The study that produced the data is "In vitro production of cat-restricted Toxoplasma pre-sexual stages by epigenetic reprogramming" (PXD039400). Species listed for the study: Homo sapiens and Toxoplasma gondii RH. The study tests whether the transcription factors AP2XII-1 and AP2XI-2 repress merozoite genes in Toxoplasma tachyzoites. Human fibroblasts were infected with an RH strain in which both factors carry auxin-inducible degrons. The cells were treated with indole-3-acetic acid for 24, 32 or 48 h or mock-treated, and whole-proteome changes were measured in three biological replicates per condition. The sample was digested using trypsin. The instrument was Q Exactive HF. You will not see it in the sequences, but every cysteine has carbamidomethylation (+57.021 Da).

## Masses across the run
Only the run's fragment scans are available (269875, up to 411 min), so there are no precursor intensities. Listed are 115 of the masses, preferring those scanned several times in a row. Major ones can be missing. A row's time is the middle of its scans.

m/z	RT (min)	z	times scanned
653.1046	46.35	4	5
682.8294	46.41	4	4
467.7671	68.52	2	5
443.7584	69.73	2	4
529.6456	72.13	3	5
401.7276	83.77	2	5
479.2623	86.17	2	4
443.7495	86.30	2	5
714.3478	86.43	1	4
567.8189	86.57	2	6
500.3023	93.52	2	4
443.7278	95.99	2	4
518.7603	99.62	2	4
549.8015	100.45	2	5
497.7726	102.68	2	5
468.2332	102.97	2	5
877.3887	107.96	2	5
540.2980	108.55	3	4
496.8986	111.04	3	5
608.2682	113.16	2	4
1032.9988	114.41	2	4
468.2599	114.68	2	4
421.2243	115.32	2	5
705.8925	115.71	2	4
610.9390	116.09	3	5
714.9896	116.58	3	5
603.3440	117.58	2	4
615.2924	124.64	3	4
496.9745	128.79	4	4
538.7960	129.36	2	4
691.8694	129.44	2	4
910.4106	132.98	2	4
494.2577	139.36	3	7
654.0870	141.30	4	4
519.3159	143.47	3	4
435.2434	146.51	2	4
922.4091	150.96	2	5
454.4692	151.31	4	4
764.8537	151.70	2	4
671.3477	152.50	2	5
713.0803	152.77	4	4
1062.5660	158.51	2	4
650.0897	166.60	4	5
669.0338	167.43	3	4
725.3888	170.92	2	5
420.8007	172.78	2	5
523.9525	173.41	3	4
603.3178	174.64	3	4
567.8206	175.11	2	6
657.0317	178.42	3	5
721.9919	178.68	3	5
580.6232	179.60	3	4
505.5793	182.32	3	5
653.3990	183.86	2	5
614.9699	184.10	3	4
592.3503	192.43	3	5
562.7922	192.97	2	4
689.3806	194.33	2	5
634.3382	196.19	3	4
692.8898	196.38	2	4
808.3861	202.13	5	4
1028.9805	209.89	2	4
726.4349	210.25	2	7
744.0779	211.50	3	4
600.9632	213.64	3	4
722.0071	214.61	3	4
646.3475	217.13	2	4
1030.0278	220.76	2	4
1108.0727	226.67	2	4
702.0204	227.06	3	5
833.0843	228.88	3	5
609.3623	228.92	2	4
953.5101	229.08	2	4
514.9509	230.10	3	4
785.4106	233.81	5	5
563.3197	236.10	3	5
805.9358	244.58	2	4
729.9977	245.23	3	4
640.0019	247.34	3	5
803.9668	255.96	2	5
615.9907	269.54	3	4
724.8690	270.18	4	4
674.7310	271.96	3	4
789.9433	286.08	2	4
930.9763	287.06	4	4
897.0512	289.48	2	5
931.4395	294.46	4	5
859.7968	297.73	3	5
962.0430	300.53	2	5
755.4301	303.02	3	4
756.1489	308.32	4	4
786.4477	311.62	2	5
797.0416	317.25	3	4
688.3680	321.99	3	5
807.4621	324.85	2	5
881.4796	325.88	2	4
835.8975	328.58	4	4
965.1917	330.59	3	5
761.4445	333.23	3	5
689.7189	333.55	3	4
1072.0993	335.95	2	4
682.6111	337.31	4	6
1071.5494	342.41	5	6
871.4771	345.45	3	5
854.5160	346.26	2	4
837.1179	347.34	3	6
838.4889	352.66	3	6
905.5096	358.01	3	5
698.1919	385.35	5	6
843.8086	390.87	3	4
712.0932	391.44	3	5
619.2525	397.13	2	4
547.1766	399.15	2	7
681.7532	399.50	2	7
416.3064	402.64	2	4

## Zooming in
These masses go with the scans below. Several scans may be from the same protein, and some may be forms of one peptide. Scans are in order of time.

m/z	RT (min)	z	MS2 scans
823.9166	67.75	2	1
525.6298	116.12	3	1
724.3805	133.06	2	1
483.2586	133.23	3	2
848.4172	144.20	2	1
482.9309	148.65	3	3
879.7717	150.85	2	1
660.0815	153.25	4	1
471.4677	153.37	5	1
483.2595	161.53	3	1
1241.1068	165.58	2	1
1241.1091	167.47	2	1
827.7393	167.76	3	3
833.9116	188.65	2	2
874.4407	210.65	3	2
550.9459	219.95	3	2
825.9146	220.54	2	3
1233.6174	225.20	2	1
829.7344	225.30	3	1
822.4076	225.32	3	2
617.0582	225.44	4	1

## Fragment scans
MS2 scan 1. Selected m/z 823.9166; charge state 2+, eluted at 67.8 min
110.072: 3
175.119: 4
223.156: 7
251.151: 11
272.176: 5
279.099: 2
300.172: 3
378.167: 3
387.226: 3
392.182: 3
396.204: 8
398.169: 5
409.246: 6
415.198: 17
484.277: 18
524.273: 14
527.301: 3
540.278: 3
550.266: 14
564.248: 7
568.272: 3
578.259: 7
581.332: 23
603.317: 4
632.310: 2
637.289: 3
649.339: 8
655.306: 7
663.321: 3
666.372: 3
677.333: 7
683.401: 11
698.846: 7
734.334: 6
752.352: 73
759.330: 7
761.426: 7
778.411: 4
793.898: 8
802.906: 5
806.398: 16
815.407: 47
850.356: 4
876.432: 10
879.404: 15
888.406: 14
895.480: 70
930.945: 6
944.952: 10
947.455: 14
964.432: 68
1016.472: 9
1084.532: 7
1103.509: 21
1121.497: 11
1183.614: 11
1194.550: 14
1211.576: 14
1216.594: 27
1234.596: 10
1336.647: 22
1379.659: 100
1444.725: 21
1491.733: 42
Proposed peptide: HLYIRPDCGVGGFR
Match probability: 0.99
Lower-ranked matches: none close
Source protein: Ribosomal protein RPS19 (TGVEG_212290, A0A125YMR9, Toxoplasma gondii)
Explained peaks:
| m/z | ion |
|---|---|
| 110.072 | imm(H) |
| 175.119 | y1 |
| 223.156 | a2 |
| 251.151 | b2 |
| 396.204 | b3-H2O |
| 527.301 | b4 |
| 663.321 | b12++ |
| 666.372 | b5-NH3 |
| 683.401 | b5 |
| 698.846 | y12++ |
| 752.352 | y7 |
| 815.407 | precursor-NH3++ |
| 850.356 | y8-NH3 |
| 895.480 | b7 |
| 964.432 | y9 |
| 1103.509 | y10-NH3 |
| 1216.594 | y11-NH3 |
| 1379.659 | y12-NH3 |

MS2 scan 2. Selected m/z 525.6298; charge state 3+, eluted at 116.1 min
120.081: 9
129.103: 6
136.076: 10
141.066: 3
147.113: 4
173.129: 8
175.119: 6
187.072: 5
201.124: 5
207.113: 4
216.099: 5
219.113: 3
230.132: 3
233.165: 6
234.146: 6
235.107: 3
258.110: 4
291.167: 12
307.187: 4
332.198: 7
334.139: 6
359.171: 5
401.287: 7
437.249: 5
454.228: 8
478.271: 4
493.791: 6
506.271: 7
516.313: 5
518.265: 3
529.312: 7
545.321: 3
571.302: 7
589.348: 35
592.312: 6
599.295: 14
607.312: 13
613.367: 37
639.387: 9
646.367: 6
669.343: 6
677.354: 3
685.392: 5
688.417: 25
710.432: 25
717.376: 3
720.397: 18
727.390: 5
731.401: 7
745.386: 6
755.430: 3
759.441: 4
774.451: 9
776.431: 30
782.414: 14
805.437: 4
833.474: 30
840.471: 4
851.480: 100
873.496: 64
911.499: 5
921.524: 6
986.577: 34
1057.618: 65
Proposed peptide: ADAFIALYANHLKK
Match probability: 0.99
Lower-ranked matches: none close
Source protein: Ribosomal protein RPS19 (TGVEG_212290, A0A125YMR9, Toxoplasma gondii)
Explained peaks:
| m/z | ion |
|---|---|
| 120.081 | imm(F) |
| 129.103 | y1-H2O |
| 136.076 | imm(Y) |
| 147.113 | y1 |
| 187.072 | b2 |
| 258.110 | b3 |
| 332.198 | internal-AFI |
| 334.139 | internal-DAF |
| 437.249 | y7++ |
| 493.791 | y8++ |
| 518.265 | b5 |
| 529.312 | y9++ |
| 639.387 | y5 |
| 710.432 | y6 |
| 873.496 | y7 |
| 986.577 | y8 |
| 1057.618 | y9 |

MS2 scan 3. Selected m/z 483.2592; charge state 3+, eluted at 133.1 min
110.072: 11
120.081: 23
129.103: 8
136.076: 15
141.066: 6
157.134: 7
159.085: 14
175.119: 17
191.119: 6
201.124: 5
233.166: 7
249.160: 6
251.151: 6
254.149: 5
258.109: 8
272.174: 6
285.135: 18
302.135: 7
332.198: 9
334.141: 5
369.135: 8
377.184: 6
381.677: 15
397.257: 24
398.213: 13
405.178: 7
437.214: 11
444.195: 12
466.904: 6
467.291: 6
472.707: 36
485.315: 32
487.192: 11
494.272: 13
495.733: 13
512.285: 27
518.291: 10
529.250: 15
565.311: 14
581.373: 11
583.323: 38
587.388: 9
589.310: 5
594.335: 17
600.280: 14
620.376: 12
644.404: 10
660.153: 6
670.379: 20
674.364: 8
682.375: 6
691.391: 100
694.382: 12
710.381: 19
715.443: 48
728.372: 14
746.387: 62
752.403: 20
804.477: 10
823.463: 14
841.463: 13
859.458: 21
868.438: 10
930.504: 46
Against scan 2, this peptide measures about 127.11 Da lighter. Recurring here: that scan's b3. Shifted by that mass: that scan's y5 to 512.285 (y4 here), y6 to 583.323 (y5 here), y7 to 746.387 (y6 here), y9 to 930.504 (y8 here).
Proposed peptide: ADAFIALYAN[+0.9840]HLK
Match probability: 0.99
Lower-ranked matches: none close
Source protein: Ribosomal protein RPS19 (TGVEG_212290, A0A125YMR9, Toxoplasma gondii)
Explained peaks:
| m/z | ion |
|---|---|
| 110.072 | imm(H) |
| 120.081 | imm(F) |
| 129.103 | y1-H2O |
| 136.076 | imm(Y) |
| 258.109 | b3 |
| 332.198 | internal-AFI |
| 334.141 | internal-DAF |
| 377.184 | a4 |
| 397.257 | y3 |
| 405.178 | b4 |
| 437.214 | internal-AN[+0.9840]HL |
| 487.192 | internal-YAN[+0.9840]H |
| 494.272 | y4-H2O |
| 512.285 | y4 |
| 583.323 | y5 |
| 746.387 | y6 |
| 930.504 | y8 |

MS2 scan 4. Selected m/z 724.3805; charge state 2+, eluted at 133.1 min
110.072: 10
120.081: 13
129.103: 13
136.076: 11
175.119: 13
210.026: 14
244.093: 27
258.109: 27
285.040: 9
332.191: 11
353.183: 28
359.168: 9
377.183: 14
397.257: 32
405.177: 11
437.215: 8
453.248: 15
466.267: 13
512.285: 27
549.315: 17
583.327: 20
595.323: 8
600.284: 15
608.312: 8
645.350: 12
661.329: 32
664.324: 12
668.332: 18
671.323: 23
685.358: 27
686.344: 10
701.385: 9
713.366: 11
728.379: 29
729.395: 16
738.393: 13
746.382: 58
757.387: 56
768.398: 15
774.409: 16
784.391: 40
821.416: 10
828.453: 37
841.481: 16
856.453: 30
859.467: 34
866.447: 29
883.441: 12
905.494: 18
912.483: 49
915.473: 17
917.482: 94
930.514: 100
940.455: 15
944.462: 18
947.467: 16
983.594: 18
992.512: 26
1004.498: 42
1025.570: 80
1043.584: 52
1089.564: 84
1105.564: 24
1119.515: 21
Same neutral mass as scan 3, in a different charge state and at about the same time. Recurring here: scan 3's b3, b4, y3, y4, y5, y6 and y8.
Proposed peptide: ADAFIALYAN[+0.9840]HLK
Match probability: 0.98
Lower-ranked matches: none close
Source protein: Ribosomal protein RPS19 (TGVEG_212290, A0A125YMR9, Toxoplasma gondii)
Explained peaks:
| m/z | ion |
|---|---|
| 110.072 | imm(H) |
| 120.081 | imm(F) |
| 129.103 | y1-H2O |
| 136.076 | imm(Y) |
| 258.109 | b3 |
| 377.183 | a4 |
| 397.257 | y3 |
| 405.177 | b4 |
| 437.215 | internal-AN[+0.9840]HL |
| 512.285 | y4 |
| 583.327 | y5 |
| 746.382 | y6 |
| 859.467 | y7 |
| 930.514 | y8 |
| 1043.584 | y9 |

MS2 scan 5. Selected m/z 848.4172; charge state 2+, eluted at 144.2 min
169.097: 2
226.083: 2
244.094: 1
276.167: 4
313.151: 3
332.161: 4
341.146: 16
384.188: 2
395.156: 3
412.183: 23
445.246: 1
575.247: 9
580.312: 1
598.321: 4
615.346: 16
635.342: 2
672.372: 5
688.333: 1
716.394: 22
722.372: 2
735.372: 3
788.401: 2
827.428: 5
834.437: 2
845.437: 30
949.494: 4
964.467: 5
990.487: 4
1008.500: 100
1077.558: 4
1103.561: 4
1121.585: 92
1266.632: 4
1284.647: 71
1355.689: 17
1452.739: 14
Proposed peptide: [+42.0106]-SNPAYLYETPLETR
Match probability: 0.99
Lower-ranked matches: none close
Source protein: Ribosomal protein RPS19 (TGVEG_212290, A0A125YMR9, Toxoplasma gondii)
Explained peaks:
| m/z | ion |
|---|---|
| 169.097 | internal-PA |
| 226.083 | b2-H2O |
| 244.094 | b2 |
| 276.167 | y2 |
| 313.151 | a3 |
| 332.161 | internal-PAY |
| 341.146 | b3 |
| 384.188 | a4 |
| 395.156 | b4-NH3 |
| 412.183 | b4 |
| 445.246 | internal-PAYL |
| 575.247 | b5 |
| 598.321 | y5-NH3 |
| 615.346 | y5 |
| 688.333 | b6 |
| 716.394 | y6 |
| 827.428 | y7-H2O |
| 845.437 | y7 |
| 990.487 | y8-H2O |
| 1008.500 | y8 |
| 1121.585 | y9 |
| 1266.632 | y10-H2O |
| 1284.647 | y10 |
| 1355.689 | y11 |
| 1452.739 | y12 |

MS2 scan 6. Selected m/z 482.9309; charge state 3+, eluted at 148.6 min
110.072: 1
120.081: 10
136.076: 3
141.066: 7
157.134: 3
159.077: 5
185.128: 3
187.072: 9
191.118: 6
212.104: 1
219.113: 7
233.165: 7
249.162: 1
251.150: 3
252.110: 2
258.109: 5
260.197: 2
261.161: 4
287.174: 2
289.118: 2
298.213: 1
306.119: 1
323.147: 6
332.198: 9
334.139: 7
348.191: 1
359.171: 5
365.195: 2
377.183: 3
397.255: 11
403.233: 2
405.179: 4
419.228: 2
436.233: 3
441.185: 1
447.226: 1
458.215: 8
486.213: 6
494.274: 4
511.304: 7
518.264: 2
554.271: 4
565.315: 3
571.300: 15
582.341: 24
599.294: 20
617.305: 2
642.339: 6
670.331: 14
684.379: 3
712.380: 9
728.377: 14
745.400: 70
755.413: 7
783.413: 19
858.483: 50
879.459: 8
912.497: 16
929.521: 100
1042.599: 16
Compared with scan 4, this peptide measures about 0.98 Da lighter. Recurring here: scan 4's b3, b4 and y3. Shifted by that mass: that scan's y4 to 511.304, y5 to 582.341, y6 to 745.400, y7 to 858.483, y8 to 929.521.
Proposed peptide: ADAFIALYANHLK
Match probability: 0.99
Lower-ranked matches: none close
Source protein: Ribosomal protein RPS19 (TGVEG_212290, A0A125YMR9, Toxoplasma gondii)
Explained peaks:
| m/z | ion |
|---|---|
| 110.072 | imm(H) |
| 120.081 | imm(F) |
| 136.076 | imm(Y) |
| 157.134 | internal-IA-CO |
| 159.077 | a2 |
| 185.128 | internal-IA |
| 187.072 | b2 |
| 191.118 | internal-AF-CO |
| 219.113 | internal-AF |
| 233.165 | internal-FI-CO |
| 251.150 | internal-HL |
| 252.110 | internal-NH |
| 258.109 | b3 |
| 260.197 | y2 |
| 261.161 | internal-FI |
| 298.213 | internal-IAL |
| 323.147 | internal-ANH |
| 332.198 | internal-AFI |
| 334.139 | internal-DAF |
| 348.191 | internal-ALY |
| 365.195 | internal-NHL |
| 377.183 | a4 |
| 397.255 | y3 |
| 403.233 | internal-AFIA |
| 405.179 | b4 |
| 419.228 | internal-ALYA |
| 436.233 | internal-ANHL |
| 447.226 | internal-DAFI |
| 486.213 | internal-YANH |
| 494.274 | y4-NH3 |
| 511.304 | y4 |
| 518.264 | b5 |
| 565.315 | y5-NH3 |
| 582.341 | y5 |
| 684.379 | b7-H2O |
| 728.377 | y6-NH3 |
| 745.400 | y6 |
| 858.483 | y7 |
| 912.497 | y8-NH3 |
| 929.521 | y8 |
| 1042.599 | y9 |

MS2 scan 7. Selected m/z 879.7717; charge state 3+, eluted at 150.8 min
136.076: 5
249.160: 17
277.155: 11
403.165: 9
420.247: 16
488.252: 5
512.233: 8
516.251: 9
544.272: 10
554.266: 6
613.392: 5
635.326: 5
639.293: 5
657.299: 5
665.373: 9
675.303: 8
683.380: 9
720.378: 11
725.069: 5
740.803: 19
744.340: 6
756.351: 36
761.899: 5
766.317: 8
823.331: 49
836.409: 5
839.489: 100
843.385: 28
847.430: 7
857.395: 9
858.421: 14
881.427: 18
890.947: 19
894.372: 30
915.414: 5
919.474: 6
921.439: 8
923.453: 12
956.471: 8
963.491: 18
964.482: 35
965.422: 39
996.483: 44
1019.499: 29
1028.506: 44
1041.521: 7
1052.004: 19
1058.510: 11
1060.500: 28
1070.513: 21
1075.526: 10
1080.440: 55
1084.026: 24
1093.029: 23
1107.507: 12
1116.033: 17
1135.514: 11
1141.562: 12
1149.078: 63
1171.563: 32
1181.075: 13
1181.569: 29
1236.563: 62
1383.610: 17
Proposed peptide: YILQQFEEM[+15.9949]GLVESDPEKPGRR
Match probability: 0.90
Lower-ranked matches: none close
Source protein: Ribosomal protein RPS19 (TGVEG_212290, A0A125YMR9, Toxoplasma gondii)
Explained peaks:
| m/z | ion |
|---|---|
| 136.076 | imm(Y) |
| 249.160 | a2 |
| 277.155 | b2 |
| 420.247 | y7++ |
| 613.392 | y5 |
| 635.326 | y11++ |
| 665.373 | internal-PEKPGR |
| 720.378 | y13++ |
| 839.489 | y7 |
| 858.421 | y15++ |
| 964.482 | y17-CH4SO++ |
| 996.483 | y17++ |
| 1028.506 | y18-CH4SO++ |
| 1052.004 | y18-NH3++ |
| 1060.500 | y18++ |
| 1116.033 | y19-NH3++ |
| 1149.078 | y20-CH4SO++ |
| 1181.075 | y20++ |
| 1181.569 | y20++ 13C |
Likely co-fragmented peptide: SQNLSPTELDTAFGVDAAGNCDTTR (3+, m/z 880.74): y6 766.317, y7 823.331, b8 857.395, y8 894.372, y10 1080.440

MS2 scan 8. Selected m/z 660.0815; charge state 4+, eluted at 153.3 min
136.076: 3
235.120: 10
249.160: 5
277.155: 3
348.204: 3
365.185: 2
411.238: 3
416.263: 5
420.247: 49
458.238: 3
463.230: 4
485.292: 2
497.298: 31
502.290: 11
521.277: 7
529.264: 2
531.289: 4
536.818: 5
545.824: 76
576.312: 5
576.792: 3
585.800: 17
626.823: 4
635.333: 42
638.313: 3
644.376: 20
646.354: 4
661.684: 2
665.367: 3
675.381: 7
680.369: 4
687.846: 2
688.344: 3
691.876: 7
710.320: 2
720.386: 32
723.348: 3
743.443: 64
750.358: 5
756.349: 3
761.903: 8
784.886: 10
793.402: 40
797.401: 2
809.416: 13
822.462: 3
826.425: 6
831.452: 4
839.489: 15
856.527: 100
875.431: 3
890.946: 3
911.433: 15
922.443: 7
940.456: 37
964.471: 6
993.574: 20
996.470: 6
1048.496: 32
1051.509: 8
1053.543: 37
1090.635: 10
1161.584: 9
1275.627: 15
The same neutral mass as scan 7, in a different charge state, but 2 min later. Shared peaks include that scan's b2, y7, y7++, y11++, y13++ and y17++.
Proposed peptide: YILQQFEEM[+15.9949]GLVESDPEKPGRR
Match probability: 0.90
Lower-ranked matches: none close
Source protein: Ribosomal protein RPS19 (TGVEG_212290, A0A125YMR9, Toxoplasma gondii)
Explained peaks:
| m/z | ion |
|---|---|
| 136.076 | imm(Y) |
| 249.160 | a2 |
| 277.155 | b2 |
| 411.238 | y7-H2O++ |
| 420.247 | y7++ |
| 485.292 | y4 |
| 521.277 | y9++ |
| 576.792 | y10-H2O++ |
| 585.800 | y10++ |
| 626.823 | y11-NH3++ |
| 635.333 | y11++ |
| 646.354 | b5 |
| 691.876 | y12++ |
| 720.386 | y13++ |
| 822.462 | y7-NH3 |
| 839.489 | y7 |
| 996.470 | y17++ |
| 1051.509 | b8 |
Likely co-fragmented peptide: LDPHLVLDQLR (2+, m/z 659.88): y3 416.263, b4 463.230, y4 531.289, b5 576.312, y5 644.376, b6 675.381, y6 743.443, y7 856.527, y9 1090.635

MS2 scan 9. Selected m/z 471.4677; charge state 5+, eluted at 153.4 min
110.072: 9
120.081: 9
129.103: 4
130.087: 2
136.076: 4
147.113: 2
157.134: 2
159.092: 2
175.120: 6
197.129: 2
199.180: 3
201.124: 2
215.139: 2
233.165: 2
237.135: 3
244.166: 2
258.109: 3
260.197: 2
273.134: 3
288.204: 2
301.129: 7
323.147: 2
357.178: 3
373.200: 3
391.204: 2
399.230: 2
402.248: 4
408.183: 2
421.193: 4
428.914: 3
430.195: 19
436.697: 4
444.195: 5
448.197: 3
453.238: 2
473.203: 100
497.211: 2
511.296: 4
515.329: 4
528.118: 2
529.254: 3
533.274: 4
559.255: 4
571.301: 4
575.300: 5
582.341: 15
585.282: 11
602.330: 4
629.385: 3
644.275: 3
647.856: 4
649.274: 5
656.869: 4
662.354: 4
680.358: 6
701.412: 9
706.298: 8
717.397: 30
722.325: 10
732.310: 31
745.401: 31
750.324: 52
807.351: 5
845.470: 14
Against scan 6, the neutral mass is about 906.53 Da heavier. Shared peaks include that scan's y2, y4, y5 and y6.
Proposed peptide: VHTVKDVKADAFIALYANHLK
Match probability: 0.90
Lower-ranked matches: none close
Source protein: Ribosomal protein RPS19 (TGVEG_212290, A0A125YMR9, Toxoplasma gondii)
Explained peaks:
| m/z | ion |
|---|---|
| 110.072 | imm(H) |
| 120.081 | imm(F) |
| 129.103 | y1-H2O |
| 130.087 | y1-NH3 |
| 136.076 | imm(Y) |
| 147.113 | y1 |
| 237.135 | b2 |
| 260.197 | y2 |
| 373.200 | y6++ |
| 511.296 | y4 |
| 582.341 | y5 |
| 745.401 | y6 |

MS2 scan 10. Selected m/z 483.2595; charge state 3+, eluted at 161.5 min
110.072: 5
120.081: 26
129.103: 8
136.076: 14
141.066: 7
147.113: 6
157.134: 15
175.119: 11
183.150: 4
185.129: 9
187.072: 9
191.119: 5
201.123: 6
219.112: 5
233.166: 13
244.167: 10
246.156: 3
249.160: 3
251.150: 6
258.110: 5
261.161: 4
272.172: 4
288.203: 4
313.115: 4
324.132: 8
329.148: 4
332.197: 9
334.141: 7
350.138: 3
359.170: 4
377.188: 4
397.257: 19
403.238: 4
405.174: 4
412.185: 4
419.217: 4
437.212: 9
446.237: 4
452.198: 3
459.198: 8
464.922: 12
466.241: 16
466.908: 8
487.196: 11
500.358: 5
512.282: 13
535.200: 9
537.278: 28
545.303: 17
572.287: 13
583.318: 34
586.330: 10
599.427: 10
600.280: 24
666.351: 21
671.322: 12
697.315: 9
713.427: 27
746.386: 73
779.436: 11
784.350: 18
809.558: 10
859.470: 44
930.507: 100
Same precursor as scan 3, but 28 min later. The peaks in common include that scan's b3, b4, y3, y4, y5, y6 and y8.
Proposed peptide: ADAFIALYAN[+0.9840]HLK
Match probability: 0.99
Lower-ranked matches: none close
Source protein: Ribosomal protein RPS19 (TGVEG_212290, A0A125YMR9, Toxoplasma gondii)
Explained peaks:
| m/z | ion |
|---|---|
| 110.072 | imm(H) |
| 120.081 | imm(F) |
| 129.103 | y1-H2O |
| 136.076 | imm(Y) |
| 147.113 | y1 |
| 157.134 | internal-IA-CO |
| 185.129 | internal-IA |
| 187.072 | b2 |
| 191.119 | internal-AF-CO |
| 219.112 | internal-AF |
| 233.166 | internal-FI-CO |
| 251.150 | internal-HL |
| 258.110 | b3 |
| 261.161 | internal-FI |
| 324.132 | internal-AN[+0.9840]H |
| 332.197 | internal-AFI |
| 334.141 | internal-DAF |
| 350.138 | internal-YAN[+0.9840] |
| 397.257 | y3 |
| 403.238 | internal-AFIA |
| 405.174 | b4 |
| 487.196 | internal-YAN[+0.9840]H |
| 512.282 | y4 |
| 583.318 | y5 |
| 746.386 | y6 |
| 859.470 | y7 |
| 930.507 | y8 |

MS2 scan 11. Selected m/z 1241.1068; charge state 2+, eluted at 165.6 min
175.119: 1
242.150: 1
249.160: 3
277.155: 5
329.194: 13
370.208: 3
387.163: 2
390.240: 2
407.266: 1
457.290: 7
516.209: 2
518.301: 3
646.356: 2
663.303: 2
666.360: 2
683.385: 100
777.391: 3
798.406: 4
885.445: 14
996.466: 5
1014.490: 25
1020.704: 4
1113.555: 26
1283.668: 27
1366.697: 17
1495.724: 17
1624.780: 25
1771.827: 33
Against scan 7, this peptide measures about 156.09 Da lighter. Recurring here: that scan's b2. Moved by the same mass: that scan's y5 to 457.290 (y4 here), y7 to 683.385 (y6 here).
Proposed peptide: YILQQFEEM[+15.9949]GLVESDPEKPGR
Match probability: 0.99
Lower-ranked matches: none close
Source protein: Ribosomal protein RPS19 (TGVEG_212290, A0A125YMR9, Toxoplasma gondii)
Explained peaks:
| m/z | ion |
|---|---|
| 175.119 | y1 |
| 242.150 | internal-LQ |
| 249.160 | a2 |
| 277.155 | b2 |
| 329.194 | y3 |
| 370.208 | internal-LQQ |
| 390.240 | b3 |
| 457.290 | y4 |
| 518.301 | b4 |
| 646.356 | b5 |
| 666.360 | y6-NH3 |
| 683.385 | y6 |
| 798.406 | y7 |
| 885.445 | y8 |
| 1014.490 | y9 |
| 1113.555 | y10 |
| 1283.668 | y12 |
| 1366.697 | y13-CH4SO |
| 1624.780 | y15-CH4SO |

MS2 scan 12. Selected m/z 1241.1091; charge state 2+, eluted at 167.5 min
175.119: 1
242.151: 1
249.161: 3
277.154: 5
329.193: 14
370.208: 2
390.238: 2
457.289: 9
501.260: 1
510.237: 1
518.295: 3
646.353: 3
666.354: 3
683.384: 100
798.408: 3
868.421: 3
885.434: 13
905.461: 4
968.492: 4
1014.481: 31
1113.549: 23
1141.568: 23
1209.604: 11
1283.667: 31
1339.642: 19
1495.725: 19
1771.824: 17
The same precursor as scan 11, but 2 min later. Shared peaks include scan 11's y3, y4, y6, y7, y8, y9, y10 and y12.
Proposed peptide: YILQQFEEM[+15.9949]GLVESDPEKPGR
Match probability: 0.99
Lower-ranked matches: none close
Source protein: Ribosomal protein RPS19 (TGVEG_212290, A0A125YMR9, Toxoplasma gondii)
Explained peaks:
| m/z | ion |
|---|---|
| 175.119 | y1 |
| 242.151 | internal-LQ |
| 249.161 | a2 |
| 277.154 | b2 |
| 329.193 | y3 |
| 370.208 | internal-LQQ |
| 390.238 | b3 |
| 457.289 | y4 |
| 518.295 | b4 |
| 646.353 | b5 |
| 666.354 | y6-NH3 |
| 683.384 | y6 |
| 798.408 | y7 |
| 868.421 | y8-NH3 |
| 885.434 | y8 |
| 1014.481 | y9 |
| 1113.549 | y10 |
| 1209.604 | y11-NH3 |
| 1283.667 | y12 |

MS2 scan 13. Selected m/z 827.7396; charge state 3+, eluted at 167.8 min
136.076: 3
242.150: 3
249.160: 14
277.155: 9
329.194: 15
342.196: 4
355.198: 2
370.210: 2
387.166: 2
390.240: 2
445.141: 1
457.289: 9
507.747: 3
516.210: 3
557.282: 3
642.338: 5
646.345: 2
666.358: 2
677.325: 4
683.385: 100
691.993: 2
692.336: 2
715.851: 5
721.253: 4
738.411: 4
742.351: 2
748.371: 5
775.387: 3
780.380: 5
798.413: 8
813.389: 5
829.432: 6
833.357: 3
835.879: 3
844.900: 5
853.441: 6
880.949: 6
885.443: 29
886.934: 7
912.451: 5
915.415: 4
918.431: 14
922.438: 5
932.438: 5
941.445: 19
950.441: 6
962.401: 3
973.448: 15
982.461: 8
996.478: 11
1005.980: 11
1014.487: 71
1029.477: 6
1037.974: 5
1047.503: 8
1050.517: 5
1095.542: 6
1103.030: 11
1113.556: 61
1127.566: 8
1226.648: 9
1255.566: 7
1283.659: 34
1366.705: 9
The same neutral mass as scan 11, in a different charge state, but 2 min later. Shared peaks include that scan's y3, y4, y6, y7, y8, y9, y10 and y12.
Proposed peptide: YILQQFEEM[+15.9949]GLVESDPEKPGR
Match probability: 0.99
Lower-ranked matches: none close
Source protein: Ribosomal protein RPS19 (TGVEG_212290, A0A125YMR9, Toxoplasma gondii)
Explained peaks:
| m/z | ion |
|---|---|
| 136.076 | imm(Y) |
| 242.150 | internal-LQ |
| 249.160 | a2 |
| 277.155 | b2 |
| 329.194 | y3 |
| 342.196 | y6++ |
| 355.198 | internal-PEK |
| 370.210 | internal-LQQ |
| 390.240 | b3 |
| 457.289 | y4 |
| 507.747 | y9++ |
| 557.282 | y10++ |
| 642.338 | y12++ |
| 666.358 | y6-NH3 |
| 683.385 | y6 |
| 715.851 | y13++ |
| 748.371 | y14-CH4SO++ |
| 780.380 | y14++ |
| 798.413 | y7 |
| 844.900 | y15++ |
| 885.443 | y8 |
| 918.431 | y16++ |
| 973.448 | y17-H2O++ |
| 982.461 | y17++ |
| 996.478 | y9-H2O |
| 1014.487 | y9 |
| 1037.974 | y18-NH3++ |
| 1095.542 | y10-H2O |
| 1103.030 | y19++ |
| 1113.556 | y10 |
| 1226.648 | y11 |
| 1255.566 | b10 |
| 1283.659 | y12 |
| 1366.705 | y13-CH4SO |

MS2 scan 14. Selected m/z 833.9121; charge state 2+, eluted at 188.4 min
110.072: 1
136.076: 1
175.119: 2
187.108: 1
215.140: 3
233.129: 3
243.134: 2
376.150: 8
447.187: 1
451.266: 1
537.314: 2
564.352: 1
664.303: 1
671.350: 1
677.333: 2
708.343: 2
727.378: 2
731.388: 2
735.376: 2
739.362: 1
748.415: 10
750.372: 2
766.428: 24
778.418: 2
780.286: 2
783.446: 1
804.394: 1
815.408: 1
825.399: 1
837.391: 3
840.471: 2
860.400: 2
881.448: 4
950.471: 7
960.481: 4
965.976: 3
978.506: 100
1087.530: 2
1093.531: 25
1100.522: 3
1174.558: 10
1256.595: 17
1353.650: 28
Proposed peptide: ELAPYDPDW[+15.9949]LYIR
Match probability: 0.90
Lower-ranked matches: none close
Source protein: Ribosomal protein RPS19 (TGVEG_212290, A0A125YMR9, Toxoplasma gondii)
Explained peaks:
| m/z | ion |
|---|---|
| 136.076 | imm(Y) |
| 175.119 | y1 |
| 215.140 | a2 |
| 243.134 | b2 |
| 376.150 | internal-PYD |
| 447.187 | internal-APYD |
| 451.266 | y3 |
| 564.352 | y4 |
| 677.333 | y10++ |
| 766.428 | y5 |
| 804.394 | internal-PDW[+15.9949]LYI |
| 825.399 | precursor-NH3++ |
| 881.448 | y6 |
| 978.506 | y7 |
| 1093.531 | y8 |
| 1256.595 | y9 |
| 1353.650 | y10 |

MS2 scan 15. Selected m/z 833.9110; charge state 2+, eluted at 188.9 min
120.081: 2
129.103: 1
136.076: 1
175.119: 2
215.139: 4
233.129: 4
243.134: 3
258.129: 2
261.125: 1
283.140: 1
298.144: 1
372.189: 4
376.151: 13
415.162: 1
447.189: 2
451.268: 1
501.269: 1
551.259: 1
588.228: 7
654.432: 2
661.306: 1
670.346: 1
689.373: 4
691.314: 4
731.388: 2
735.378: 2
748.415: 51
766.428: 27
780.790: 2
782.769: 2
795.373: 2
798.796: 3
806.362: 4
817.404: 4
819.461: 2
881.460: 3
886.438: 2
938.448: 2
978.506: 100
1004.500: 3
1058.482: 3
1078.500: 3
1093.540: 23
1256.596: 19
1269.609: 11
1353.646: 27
Same precursor as scan 14. Shared peaks include scan 14's y1, y3, y5, y6, y7, y8, y9 and y10.
Proposed peptide: ELAPYDPDW[+15.9949]LYIR
Match probability: 0.75
Lower-ranked matches: none close
Source protein: Ribosomal protein RPS19 (TGVEG_212290, A0A125YMR9, Toxoplasma gondii), if the peptide is right
Explained peaks:
| m/z | ion |
|---|---|
| 136.076 | imm(Y) |
| 175.119 | y1 |
| 215.139 | a2 |
| 233.129 | internal-PY-CO |
| 243.134 | b2 |
| 261.125 | internal-PY |
| 376.151 | internal-PYD |
| 415.162 | internal-PDW[+15.9949] |
| 447.189 | internal-APYD |
| 451.268 | y3 |
| 588.228 | internal-PYDPD |
| 691.314 | internal-PDW[+15.9949]LY |
| 766.428 | y5 |
| 881.460 | y6 |
| 978.506 | y7 |
| 1093.540 | y8 |
| 1256.596 | y9 |
| 1353.646 | y10 |

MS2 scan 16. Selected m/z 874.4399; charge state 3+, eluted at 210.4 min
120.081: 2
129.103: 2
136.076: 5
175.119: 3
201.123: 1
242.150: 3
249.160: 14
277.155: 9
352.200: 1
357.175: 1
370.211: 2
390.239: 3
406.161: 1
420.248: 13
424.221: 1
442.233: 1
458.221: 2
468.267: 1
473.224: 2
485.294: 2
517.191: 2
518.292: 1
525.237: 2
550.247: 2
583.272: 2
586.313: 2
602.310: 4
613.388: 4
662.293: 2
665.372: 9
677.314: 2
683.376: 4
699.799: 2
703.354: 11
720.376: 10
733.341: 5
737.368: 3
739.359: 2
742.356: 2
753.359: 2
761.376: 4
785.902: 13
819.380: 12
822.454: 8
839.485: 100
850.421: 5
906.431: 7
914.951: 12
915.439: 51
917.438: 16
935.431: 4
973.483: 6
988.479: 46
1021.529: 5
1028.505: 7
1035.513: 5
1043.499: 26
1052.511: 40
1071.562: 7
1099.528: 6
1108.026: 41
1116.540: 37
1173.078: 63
Relative to scan 7, the neutral mass is about 16.00 Da lighter. The peaks in common include that scan's b2, y5, y7, y7++ and y13++. Moved by the same mass, divided by the ion's charge: scan 7's y15++ to 850.421, y17++ to 988.479, y18++ to 1052.511, y20++ to 1173.078.
Proposed peptide: YILQQFEEMGLVESDPEKPGRR
Match probability: 0.99
Lower-ranked matches: none close
Source protein: Ribosomal protein RPS19 (TGVEG_212290, A0A125YMR9, Toxoplasma gondii)
Explained peaks:
| m/z | ion |
|---|---|
| 120.081 | imm(F) |
| 136.076 | imm(Y) |
| 175.119 | y1 |
| 242.150 | internal-LQ |
| 249.160 | a2 |
| 277.155 | b2 |
| 370.211 | internal-LQQ |
| 390.239 | b3 |
| 406.161 | internal-FEE |
| 420.248 | y7++ |
| 468.267 | y4-NH3 |
| 485.294 | y4 |
| 518.292 | b4 |
| 613.388 | y5 |
| 665.372 | internal-PEKPGR |
| 720.376 | y13++ |
| 785.902 | y14++ |
| 822.454 | y7-NH3 |
| 839.485 | y7 |
| 850.421 | y15++ |
| 906.431 | y16-NH3++ |
| 914.951 | y16++ |
| 988.479 | y17++ |
| 1043.499 | y18-H2O++ |
| 1052.511 | y18++ |
| 1108.026 | y19-NH3++ |
| 1116.540 | y19++ |
| 1173.078 | y20++ |

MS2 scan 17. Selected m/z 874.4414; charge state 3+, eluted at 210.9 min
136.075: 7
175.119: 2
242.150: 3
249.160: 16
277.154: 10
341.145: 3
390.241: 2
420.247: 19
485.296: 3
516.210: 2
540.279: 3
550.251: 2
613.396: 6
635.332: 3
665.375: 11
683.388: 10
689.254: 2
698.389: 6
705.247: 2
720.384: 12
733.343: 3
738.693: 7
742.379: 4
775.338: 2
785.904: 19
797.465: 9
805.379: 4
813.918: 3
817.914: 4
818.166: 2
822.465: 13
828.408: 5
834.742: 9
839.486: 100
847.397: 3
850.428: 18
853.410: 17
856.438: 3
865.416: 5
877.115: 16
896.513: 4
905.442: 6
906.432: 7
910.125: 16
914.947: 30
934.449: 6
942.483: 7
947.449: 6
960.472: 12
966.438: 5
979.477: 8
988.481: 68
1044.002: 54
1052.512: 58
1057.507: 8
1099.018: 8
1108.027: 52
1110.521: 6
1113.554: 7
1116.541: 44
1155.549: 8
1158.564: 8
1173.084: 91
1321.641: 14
Same precursor as scan 16. Recurring here: that scan's y13++, y14++, y15++, y16++, y17++, y18++, y19++ and y20++.
Proposed peptide: YILQQFEEMGLVESDPEKPGRR
Match probability: 0.99
Lower-ranked matches: none close
Source protein: Ribosomal protein RPS19 (TGVEG_212290, A0A125YMR9, Toxoplasma gondii)
Explained peaks:
| m/z | ion |
|---|---|
| 136.075 | imm(Y) |
| 175.119 | y1 |
| 242.150 | internal-LQ |
| 249.160 | a2 |
| 277.154 | b2 |
| 390.241 | b3 |
| 420.247 | y7++ |
| 485.296 | y4 |
| 613.396 | y5 |
| 635.332 | y11++ |
| 665.375 | internal-PEKPGR |
| 720.384 | y13++ |
| 785.904 | y14++ |
| 822.465 | y7-NH3 |
| 839.486 | y7 |
| 850.428 | y15++ |
| 905.442 | b7-NH3 |
| 906.432 | y16-NH3++ |
| 914.947 | y16++ |
| 979.477 | y17-H2O++ |
| 988.481 | y17++ |
| 1044.002 | y18-NH3++ |
| 1052.512 | y18++ |
| 1108.027 | y19-NH3++ |
| 1116.541 | y19++ |
| 1173.084 | y20++ |

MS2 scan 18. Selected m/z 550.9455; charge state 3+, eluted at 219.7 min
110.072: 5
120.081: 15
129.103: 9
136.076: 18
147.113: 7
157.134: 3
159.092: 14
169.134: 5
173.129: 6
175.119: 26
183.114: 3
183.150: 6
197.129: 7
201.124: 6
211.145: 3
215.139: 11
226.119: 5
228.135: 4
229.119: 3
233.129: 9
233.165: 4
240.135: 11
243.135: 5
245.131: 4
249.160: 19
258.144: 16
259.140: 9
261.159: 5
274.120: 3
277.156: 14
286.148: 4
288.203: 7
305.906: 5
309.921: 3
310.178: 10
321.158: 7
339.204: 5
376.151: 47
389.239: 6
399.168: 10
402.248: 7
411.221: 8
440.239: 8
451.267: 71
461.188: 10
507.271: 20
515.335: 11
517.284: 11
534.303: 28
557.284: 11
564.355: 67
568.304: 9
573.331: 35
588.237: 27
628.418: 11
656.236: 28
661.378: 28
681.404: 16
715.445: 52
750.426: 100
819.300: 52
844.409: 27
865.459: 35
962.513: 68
Relative to scan 14, this peptide measures about 15.99 Da lighter. The peaks in common include that scan's b2, y1, y3 and y4. Shifted by that mass: scan 14's y5 to 750.426, y6 to 865.459, y7 to 962.513.
Proposed peptide: ELAPYDPDWLYIR
Match probability: 0.99
Lower-ranked matches: none close
Source protein: Ribosomal protein RPS19 (TGVEG_212290, A0A125YMR9, Toxoplasma gondii)
Explained peaks:
| m/z | ion |
|---|---|
| 136.076 | imm(Y) |
| 159.092 | imm(W) |
| 175.119 | y1 |
| 215.139 | a2 |
| 243.135 | b2 |
| 288.203 | y2 |
| 376.151 | internal-PYD |
| 399.168 | internal-PDW |
| 411.221 | b4 |
| 451.267 | y3 |
| 564.355 | y4 |
| 750.426 | y5 |
| 865.459 | y6 |
| 962.513 | y7 |

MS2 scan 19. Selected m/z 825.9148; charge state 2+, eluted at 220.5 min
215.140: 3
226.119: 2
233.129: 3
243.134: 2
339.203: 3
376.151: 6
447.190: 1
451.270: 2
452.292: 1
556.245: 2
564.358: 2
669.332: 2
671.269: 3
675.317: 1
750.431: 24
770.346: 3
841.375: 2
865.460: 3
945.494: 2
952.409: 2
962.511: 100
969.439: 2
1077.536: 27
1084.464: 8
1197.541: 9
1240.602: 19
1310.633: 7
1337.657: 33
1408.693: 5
The same neutral mass as scan 18, in a different charge state. Shared peaks include scan 18's b2, y3, y5, y6 and y7.
Proposed peptide: ELAPYDPDWLYIR
Match probability: 0.99
Lower-ranked matches: none close
Source protein: Ribosomal protein RPS19 (TGVEG_212290, A0A125YMR9, Toxoplasma gondii)
Explained peaks:
| m/z | ion |
|---|---|
| 215.140 | a2 |
| 243.134 | b2 |
| 376.151 | internal-PYD |
| 447.190 | internal-APYD |
| 451.270 | y3 |
| 669.332 | y10++ |
| 675.317 | internal-PDWLY |
| 750.431 | y5 |
| 865.460 | y6 |
| 945.494 | y7-NH3 |
| 962.511 | y7 |
| 1077.536 | y8 |
| 1240.602 | y9 |
| 1337.657 | y10 |
| 1408.693 | y11 |

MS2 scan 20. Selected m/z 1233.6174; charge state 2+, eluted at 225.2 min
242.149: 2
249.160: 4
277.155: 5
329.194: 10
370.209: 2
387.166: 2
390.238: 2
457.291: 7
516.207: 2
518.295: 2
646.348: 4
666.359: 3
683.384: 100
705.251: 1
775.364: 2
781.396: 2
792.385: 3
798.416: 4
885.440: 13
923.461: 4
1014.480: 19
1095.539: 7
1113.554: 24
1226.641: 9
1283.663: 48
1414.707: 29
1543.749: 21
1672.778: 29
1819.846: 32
Proposed peptide: YILQQFEEMGLVESDPEKPGR picked at isotope +1
Match probability: 0.98
Lower-ranked matches: none close
Source protein: Ribosomal protein RPS19 (TGVEG_212290, A0A125YMR9, Toxoplasma gondii)
Explained peaks:
| m/z | ion |
|---|---|
| 242.149 | internal-LQ |
| 249.160 | a2 |
| 277.155 | b2 |
| 329.194 | y3 |
| 370.209 | internal-LQQ |
| 390.238 | b3 |
| 457.291 | y4 |
| 518.295 | b4 |
| 646.348 | b5 |
| 666.359 | y6-NH3 |
| 683.384 | y6 |
| 781.396 | y7-NH3 |
| 798.416 | y7 |
| 885.440 | y8 |
| 1014.480 | y9 |
| 1095.539 | y10-H2O |
| 1113.554 | y10 |
| 1226.641 | y11 |
| 1283.663 | y12 |
| 1414.707 | y13 |
| 1543.749 | y14 |
| 1672.778 | y15 |
| 1819.846 | y16 |

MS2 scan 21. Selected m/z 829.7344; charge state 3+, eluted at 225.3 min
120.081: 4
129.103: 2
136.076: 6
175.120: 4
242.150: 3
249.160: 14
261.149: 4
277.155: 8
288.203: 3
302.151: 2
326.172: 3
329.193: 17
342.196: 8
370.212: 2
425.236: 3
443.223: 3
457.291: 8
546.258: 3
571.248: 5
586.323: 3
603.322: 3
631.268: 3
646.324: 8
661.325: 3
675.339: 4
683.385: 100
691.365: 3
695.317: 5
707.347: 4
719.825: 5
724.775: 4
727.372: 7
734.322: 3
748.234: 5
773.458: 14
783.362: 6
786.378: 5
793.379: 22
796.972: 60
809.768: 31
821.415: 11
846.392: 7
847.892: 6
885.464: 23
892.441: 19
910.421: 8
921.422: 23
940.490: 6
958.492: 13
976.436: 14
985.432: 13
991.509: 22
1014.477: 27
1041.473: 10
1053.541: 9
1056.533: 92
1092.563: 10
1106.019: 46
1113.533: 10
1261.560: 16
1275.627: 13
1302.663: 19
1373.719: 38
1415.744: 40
Compared with scan 12, this peptide measures about 5.98 Da heavier. Recurring here: that scan's b2, y1, y3, y4, y6, y9 and y10.
Proposed peptide: YILQQFEEMGLVESDPEKPGR + a sodium ion in place of a proton (+21.982 Da) (site open)
Match probability: 0.90
Lower-ranked matches: none close
Source protein: Ribosomal protein RPS19 (TGVEG_212290, A0A125YMR9, Toxoplasma gondii)
Explained peaks:
| m/z | ion |
|---|---|
| 120.081 | imm(F) |
| 136.076 | imm(Y) |
| 175.120 | y1 |
| 249.160 | a2 |
| 277.155 | b2 |
| 302.151 | internal-MGL |
| 329.193 | y3 |
| 342.196 | y6++ |
| 443.223 | y8++ |
| 457.291 | y4 |
| 586.323 | y5 |
| 683.385 | y6 |
| 783.362 | y14++ |
| 847.892 | y15++ |
| 921.422 | y16++ |
| 976.436 | y17-H2O++ |
| 985.432 | y17++ |
| 1014.477 | y9 |
| 1106.019 | y19++ |
| 1113.533 | y10 |
| 1261.560 | b10 |

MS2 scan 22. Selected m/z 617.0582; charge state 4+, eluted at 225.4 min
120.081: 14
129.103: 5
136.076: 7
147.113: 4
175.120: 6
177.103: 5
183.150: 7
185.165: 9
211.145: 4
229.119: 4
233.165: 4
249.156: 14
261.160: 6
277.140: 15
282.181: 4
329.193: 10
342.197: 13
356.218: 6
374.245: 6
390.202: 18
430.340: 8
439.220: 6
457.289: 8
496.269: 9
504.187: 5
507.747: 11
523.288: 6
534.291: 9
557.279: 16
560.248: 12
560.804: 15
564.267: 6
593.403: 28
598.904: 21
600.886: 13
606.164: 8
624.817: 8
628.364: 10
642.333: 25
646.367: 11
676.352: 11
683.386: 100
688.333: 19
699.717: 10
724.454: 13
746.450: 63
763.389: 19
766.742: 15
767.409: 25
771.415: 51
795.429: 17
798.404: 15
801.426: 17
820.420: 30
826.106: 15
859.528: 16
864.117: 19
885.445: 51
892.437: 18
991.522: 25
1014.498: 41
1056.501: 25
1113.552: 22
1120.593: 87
Compared with scan 13, this peptide measures about 15.99 Da lighter. Shared peaks include scan 13's y6++, y7, y8, y9, y9++, y10, y10++ and y12++.
Proposed peptide: YILQQFEEMGLVESDPEKPGR
Match probability: 0.99
Lower-ranked matches: none close
Source protein: Ribosomal protein RPS19 (TGVEG_212290, A0A125YMR9, Toxoplasma gondii)
Explained peaks:
| m/z | ion |
|---|---|
| 120.081 | imm(F) |
| 136.076 | imm(Y) |
| 175.120 | y1 |
| 249.156 | a2 |
| 329.193 | y3 |
| 342.197 | y6++ |
| 457.289 | y4 |
| 507.747 | y9++ |
| 557.279 | y10++ |
| 642.333 | y12++ |
| 646.367 | b5 |
| 683.386 | y6 |
| 798.404 | y7 |
| 885.445 | y8 |
| 1014.498 | y9 |
| 1113.552 | y10 |

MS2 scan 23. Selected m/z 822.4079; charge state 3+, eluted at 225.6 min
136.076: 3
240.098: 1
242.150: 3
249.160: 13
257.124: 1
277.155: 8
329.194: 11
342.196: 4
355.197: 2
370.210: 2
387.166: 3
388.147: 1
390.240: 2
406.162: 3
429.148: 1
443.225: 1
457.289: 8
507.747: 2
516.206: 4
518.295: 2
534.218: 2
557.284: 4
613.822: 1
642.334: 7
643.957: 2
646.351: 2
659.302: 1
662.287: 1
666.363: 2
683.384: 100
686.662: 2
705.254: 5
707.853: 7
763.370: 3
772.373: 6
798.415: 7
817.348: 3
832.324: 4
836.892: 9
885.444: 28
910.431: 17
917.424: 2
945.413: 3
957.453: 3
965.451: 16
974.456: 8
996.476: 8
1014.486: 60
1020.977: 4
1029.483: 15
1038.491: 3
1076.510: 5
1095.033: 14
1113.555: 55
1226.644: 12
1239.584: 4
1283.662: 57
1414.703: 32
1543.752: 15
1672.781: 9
Same neutral mass as scan 22, in a different charge state and at about the same time. Shared peaks include that scan's y6++, y7, y8, y9, y9++, y10, y10++ and y12++.
Proposed peptide: YILQQFEEMGLVESDPEKPGR
Match probability: 0.99
Lower-ranked matches: none close
Source protein: Ribosomal protein RPS19 (TGVEG_212290, A0A125YMR9, Toxoplasma gondii)
Explained peaks:
| m/z | ion |
|---|---|
| 136.076 | imm(Y) |
| 242.150 | internal-LQ |
| 249.160 | a2 |
| 257.124 | internal-QQ |
| 277.155 | b2 |
| 329.194 | y3 |
| 342.196 | y6++ |
| 355.197 | internal-PEK |
| 370.210 | internal-LQQ |
| 390.240 | b3 |
| 406.162 | internal-FEE |
| 443.225 | y8++ |
| 457.289 | y4 |
| 507.747 | y9++ |
| 518.295 | b4 |
| 534.218 | internal-QFEE |
| 557.284 | y10++ |
| 613.822 | y11++ |
| 642.334 | y12++ |
| 646.351 | b5 |
| 666.363 | y6-NH3 |
| 683.384 | y6 |
| 707.853 | y13++ |
| 763.370 | y14-H2O++ |
| 772.373 | y14++ |
| 798.415 | y7 |
| 836.892 | y15++ |
| 885.444 | y8 |
| 910.431 | y16++ |
| 965.451 | y17-H2O++ |
| 974.456 | y17++ |
| 996.476 | y9-H2O |
| 1014.486 | y9 |
| 1029.483 | y18-H2O++ |
| 1038.491 | y18++ |
| 1095.033 | y19++ |
| 1113.555 | y10 |
| 1226.644 | y11 |
| 1239.584 | b10 |
| 1283.662 | y12 |
| 1414.703 | y13 |
| 1543.752 | y14 |
| 1672.781 | y15 |

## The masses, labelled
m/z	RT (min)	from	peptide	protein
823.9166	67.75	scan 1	HLYIRPDCGVGGFR	Ribosomal protein RPS19 (A0A125YMR9)
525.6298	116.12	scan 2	ADAFIALYANHLKK	Ribosomal protein RPS19 (A0A125YMR9)
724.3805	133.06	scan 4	ADAFIALYAN[+0.9840]HLK	Ribosomal protein RPS19 (A0A125YMR9)
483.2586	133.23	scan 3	ADAFIALYAN[+0.9840]HLK	Ribosomal protein RPS19 (A0A125YMR9)
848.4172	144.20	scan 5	[+42.0106]-SNPAYLYETPLETR	Ribosomal protein RPS19 (A0A125YMR9)
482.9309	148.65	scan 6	ADAFIALYANHLK	Ribosomal protein RPS19 (A0A125YMR9)
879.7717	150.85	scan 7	YILQQFEEM[+15.9949]GLVESDPEKPGRR	Ribosomal protein RPS19 (A0A125YMR9)
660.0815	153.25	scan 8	YILQQFEEM[+15.9949]GLVESDPEKPGRR	Ribosomal protein RPS19 (A0A125YMR9)
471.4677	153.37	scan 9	VHTVKDVKADAFIALYANHLK	Ribosomal protein RPS19 (A0A125YMR9)
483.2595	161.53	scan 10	ADAFIALYAN[+0.9840]HLK	Ribosomal protein RPS19 (A0A125YMR9)
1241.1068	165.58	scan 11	YILQQFEEM[+15.9949]GLVESDPEKPGR	Ribosomal protein RPS19 (A0A125YMR9)
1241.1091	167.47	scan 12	YILQQFEEM[+15.9949]GLVESDPEKPGR	Ribosomal protein RPS19 (A0A125YMR9)
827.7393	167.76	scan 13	YILQQFEEM[+15.9949]GLVESDPEKPGR	Ribosomal protein RPS19 (A0A125YMR9)
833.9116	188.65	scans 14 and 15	ELAPYDPDW[+15.9949]LYIR	Ribosomal protein RPS19 (A0A125YMR9)
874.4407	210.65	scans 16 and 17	YILQQFEEMGLVESDPEKPGRR	Ribosomal protein RPS19 (A0A125YMR9)
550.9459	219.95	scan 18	ELAPYDPDWLYIR	Ribosomal protein RPS19 (A0A125YMR9)
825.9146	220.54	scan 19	ELAPYDPDWLYIR	Ribosomal protein RPS19 (A0A125YMR9)
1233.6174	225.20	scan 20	YILQQFEEMGLVESDPEKPGR picked at isotope +1	Ribosomal protein RPS19 (A0A125YMR9)
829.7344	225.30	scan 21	YILQQFEEMGLVESDPEKPGR plus a sodium ion in place of a proton (+21.982 Da), site not determined	Ribosomal protein RPS19 (A0A125YMR9)
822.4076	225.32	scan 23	YILQQFEEMGLVESDPEKPGR	Ribosomal protein RPS19 (A0A125YMR9)
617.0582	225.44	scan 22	YILQQFEEMGLVESDPEKPGR	Ribosomal protein RPS19 (A0A125YMR9)

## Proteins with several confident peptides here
- Scans 1, 2, 3, 4, 5, 6, 7, 8, 9, 10, 11, 12, 13, 14, 16, 17, 18, 19, 20, 21, 22 and 23: 8 peptides of Ribosomal protein RPS19 (TGVEG_212290, A0A125YMR9, Toxoplasma gondii). These scans cover residues 155-190, 210-222, 229-242 and 268-289 of its 313 residues. Scan 15 may belong here too.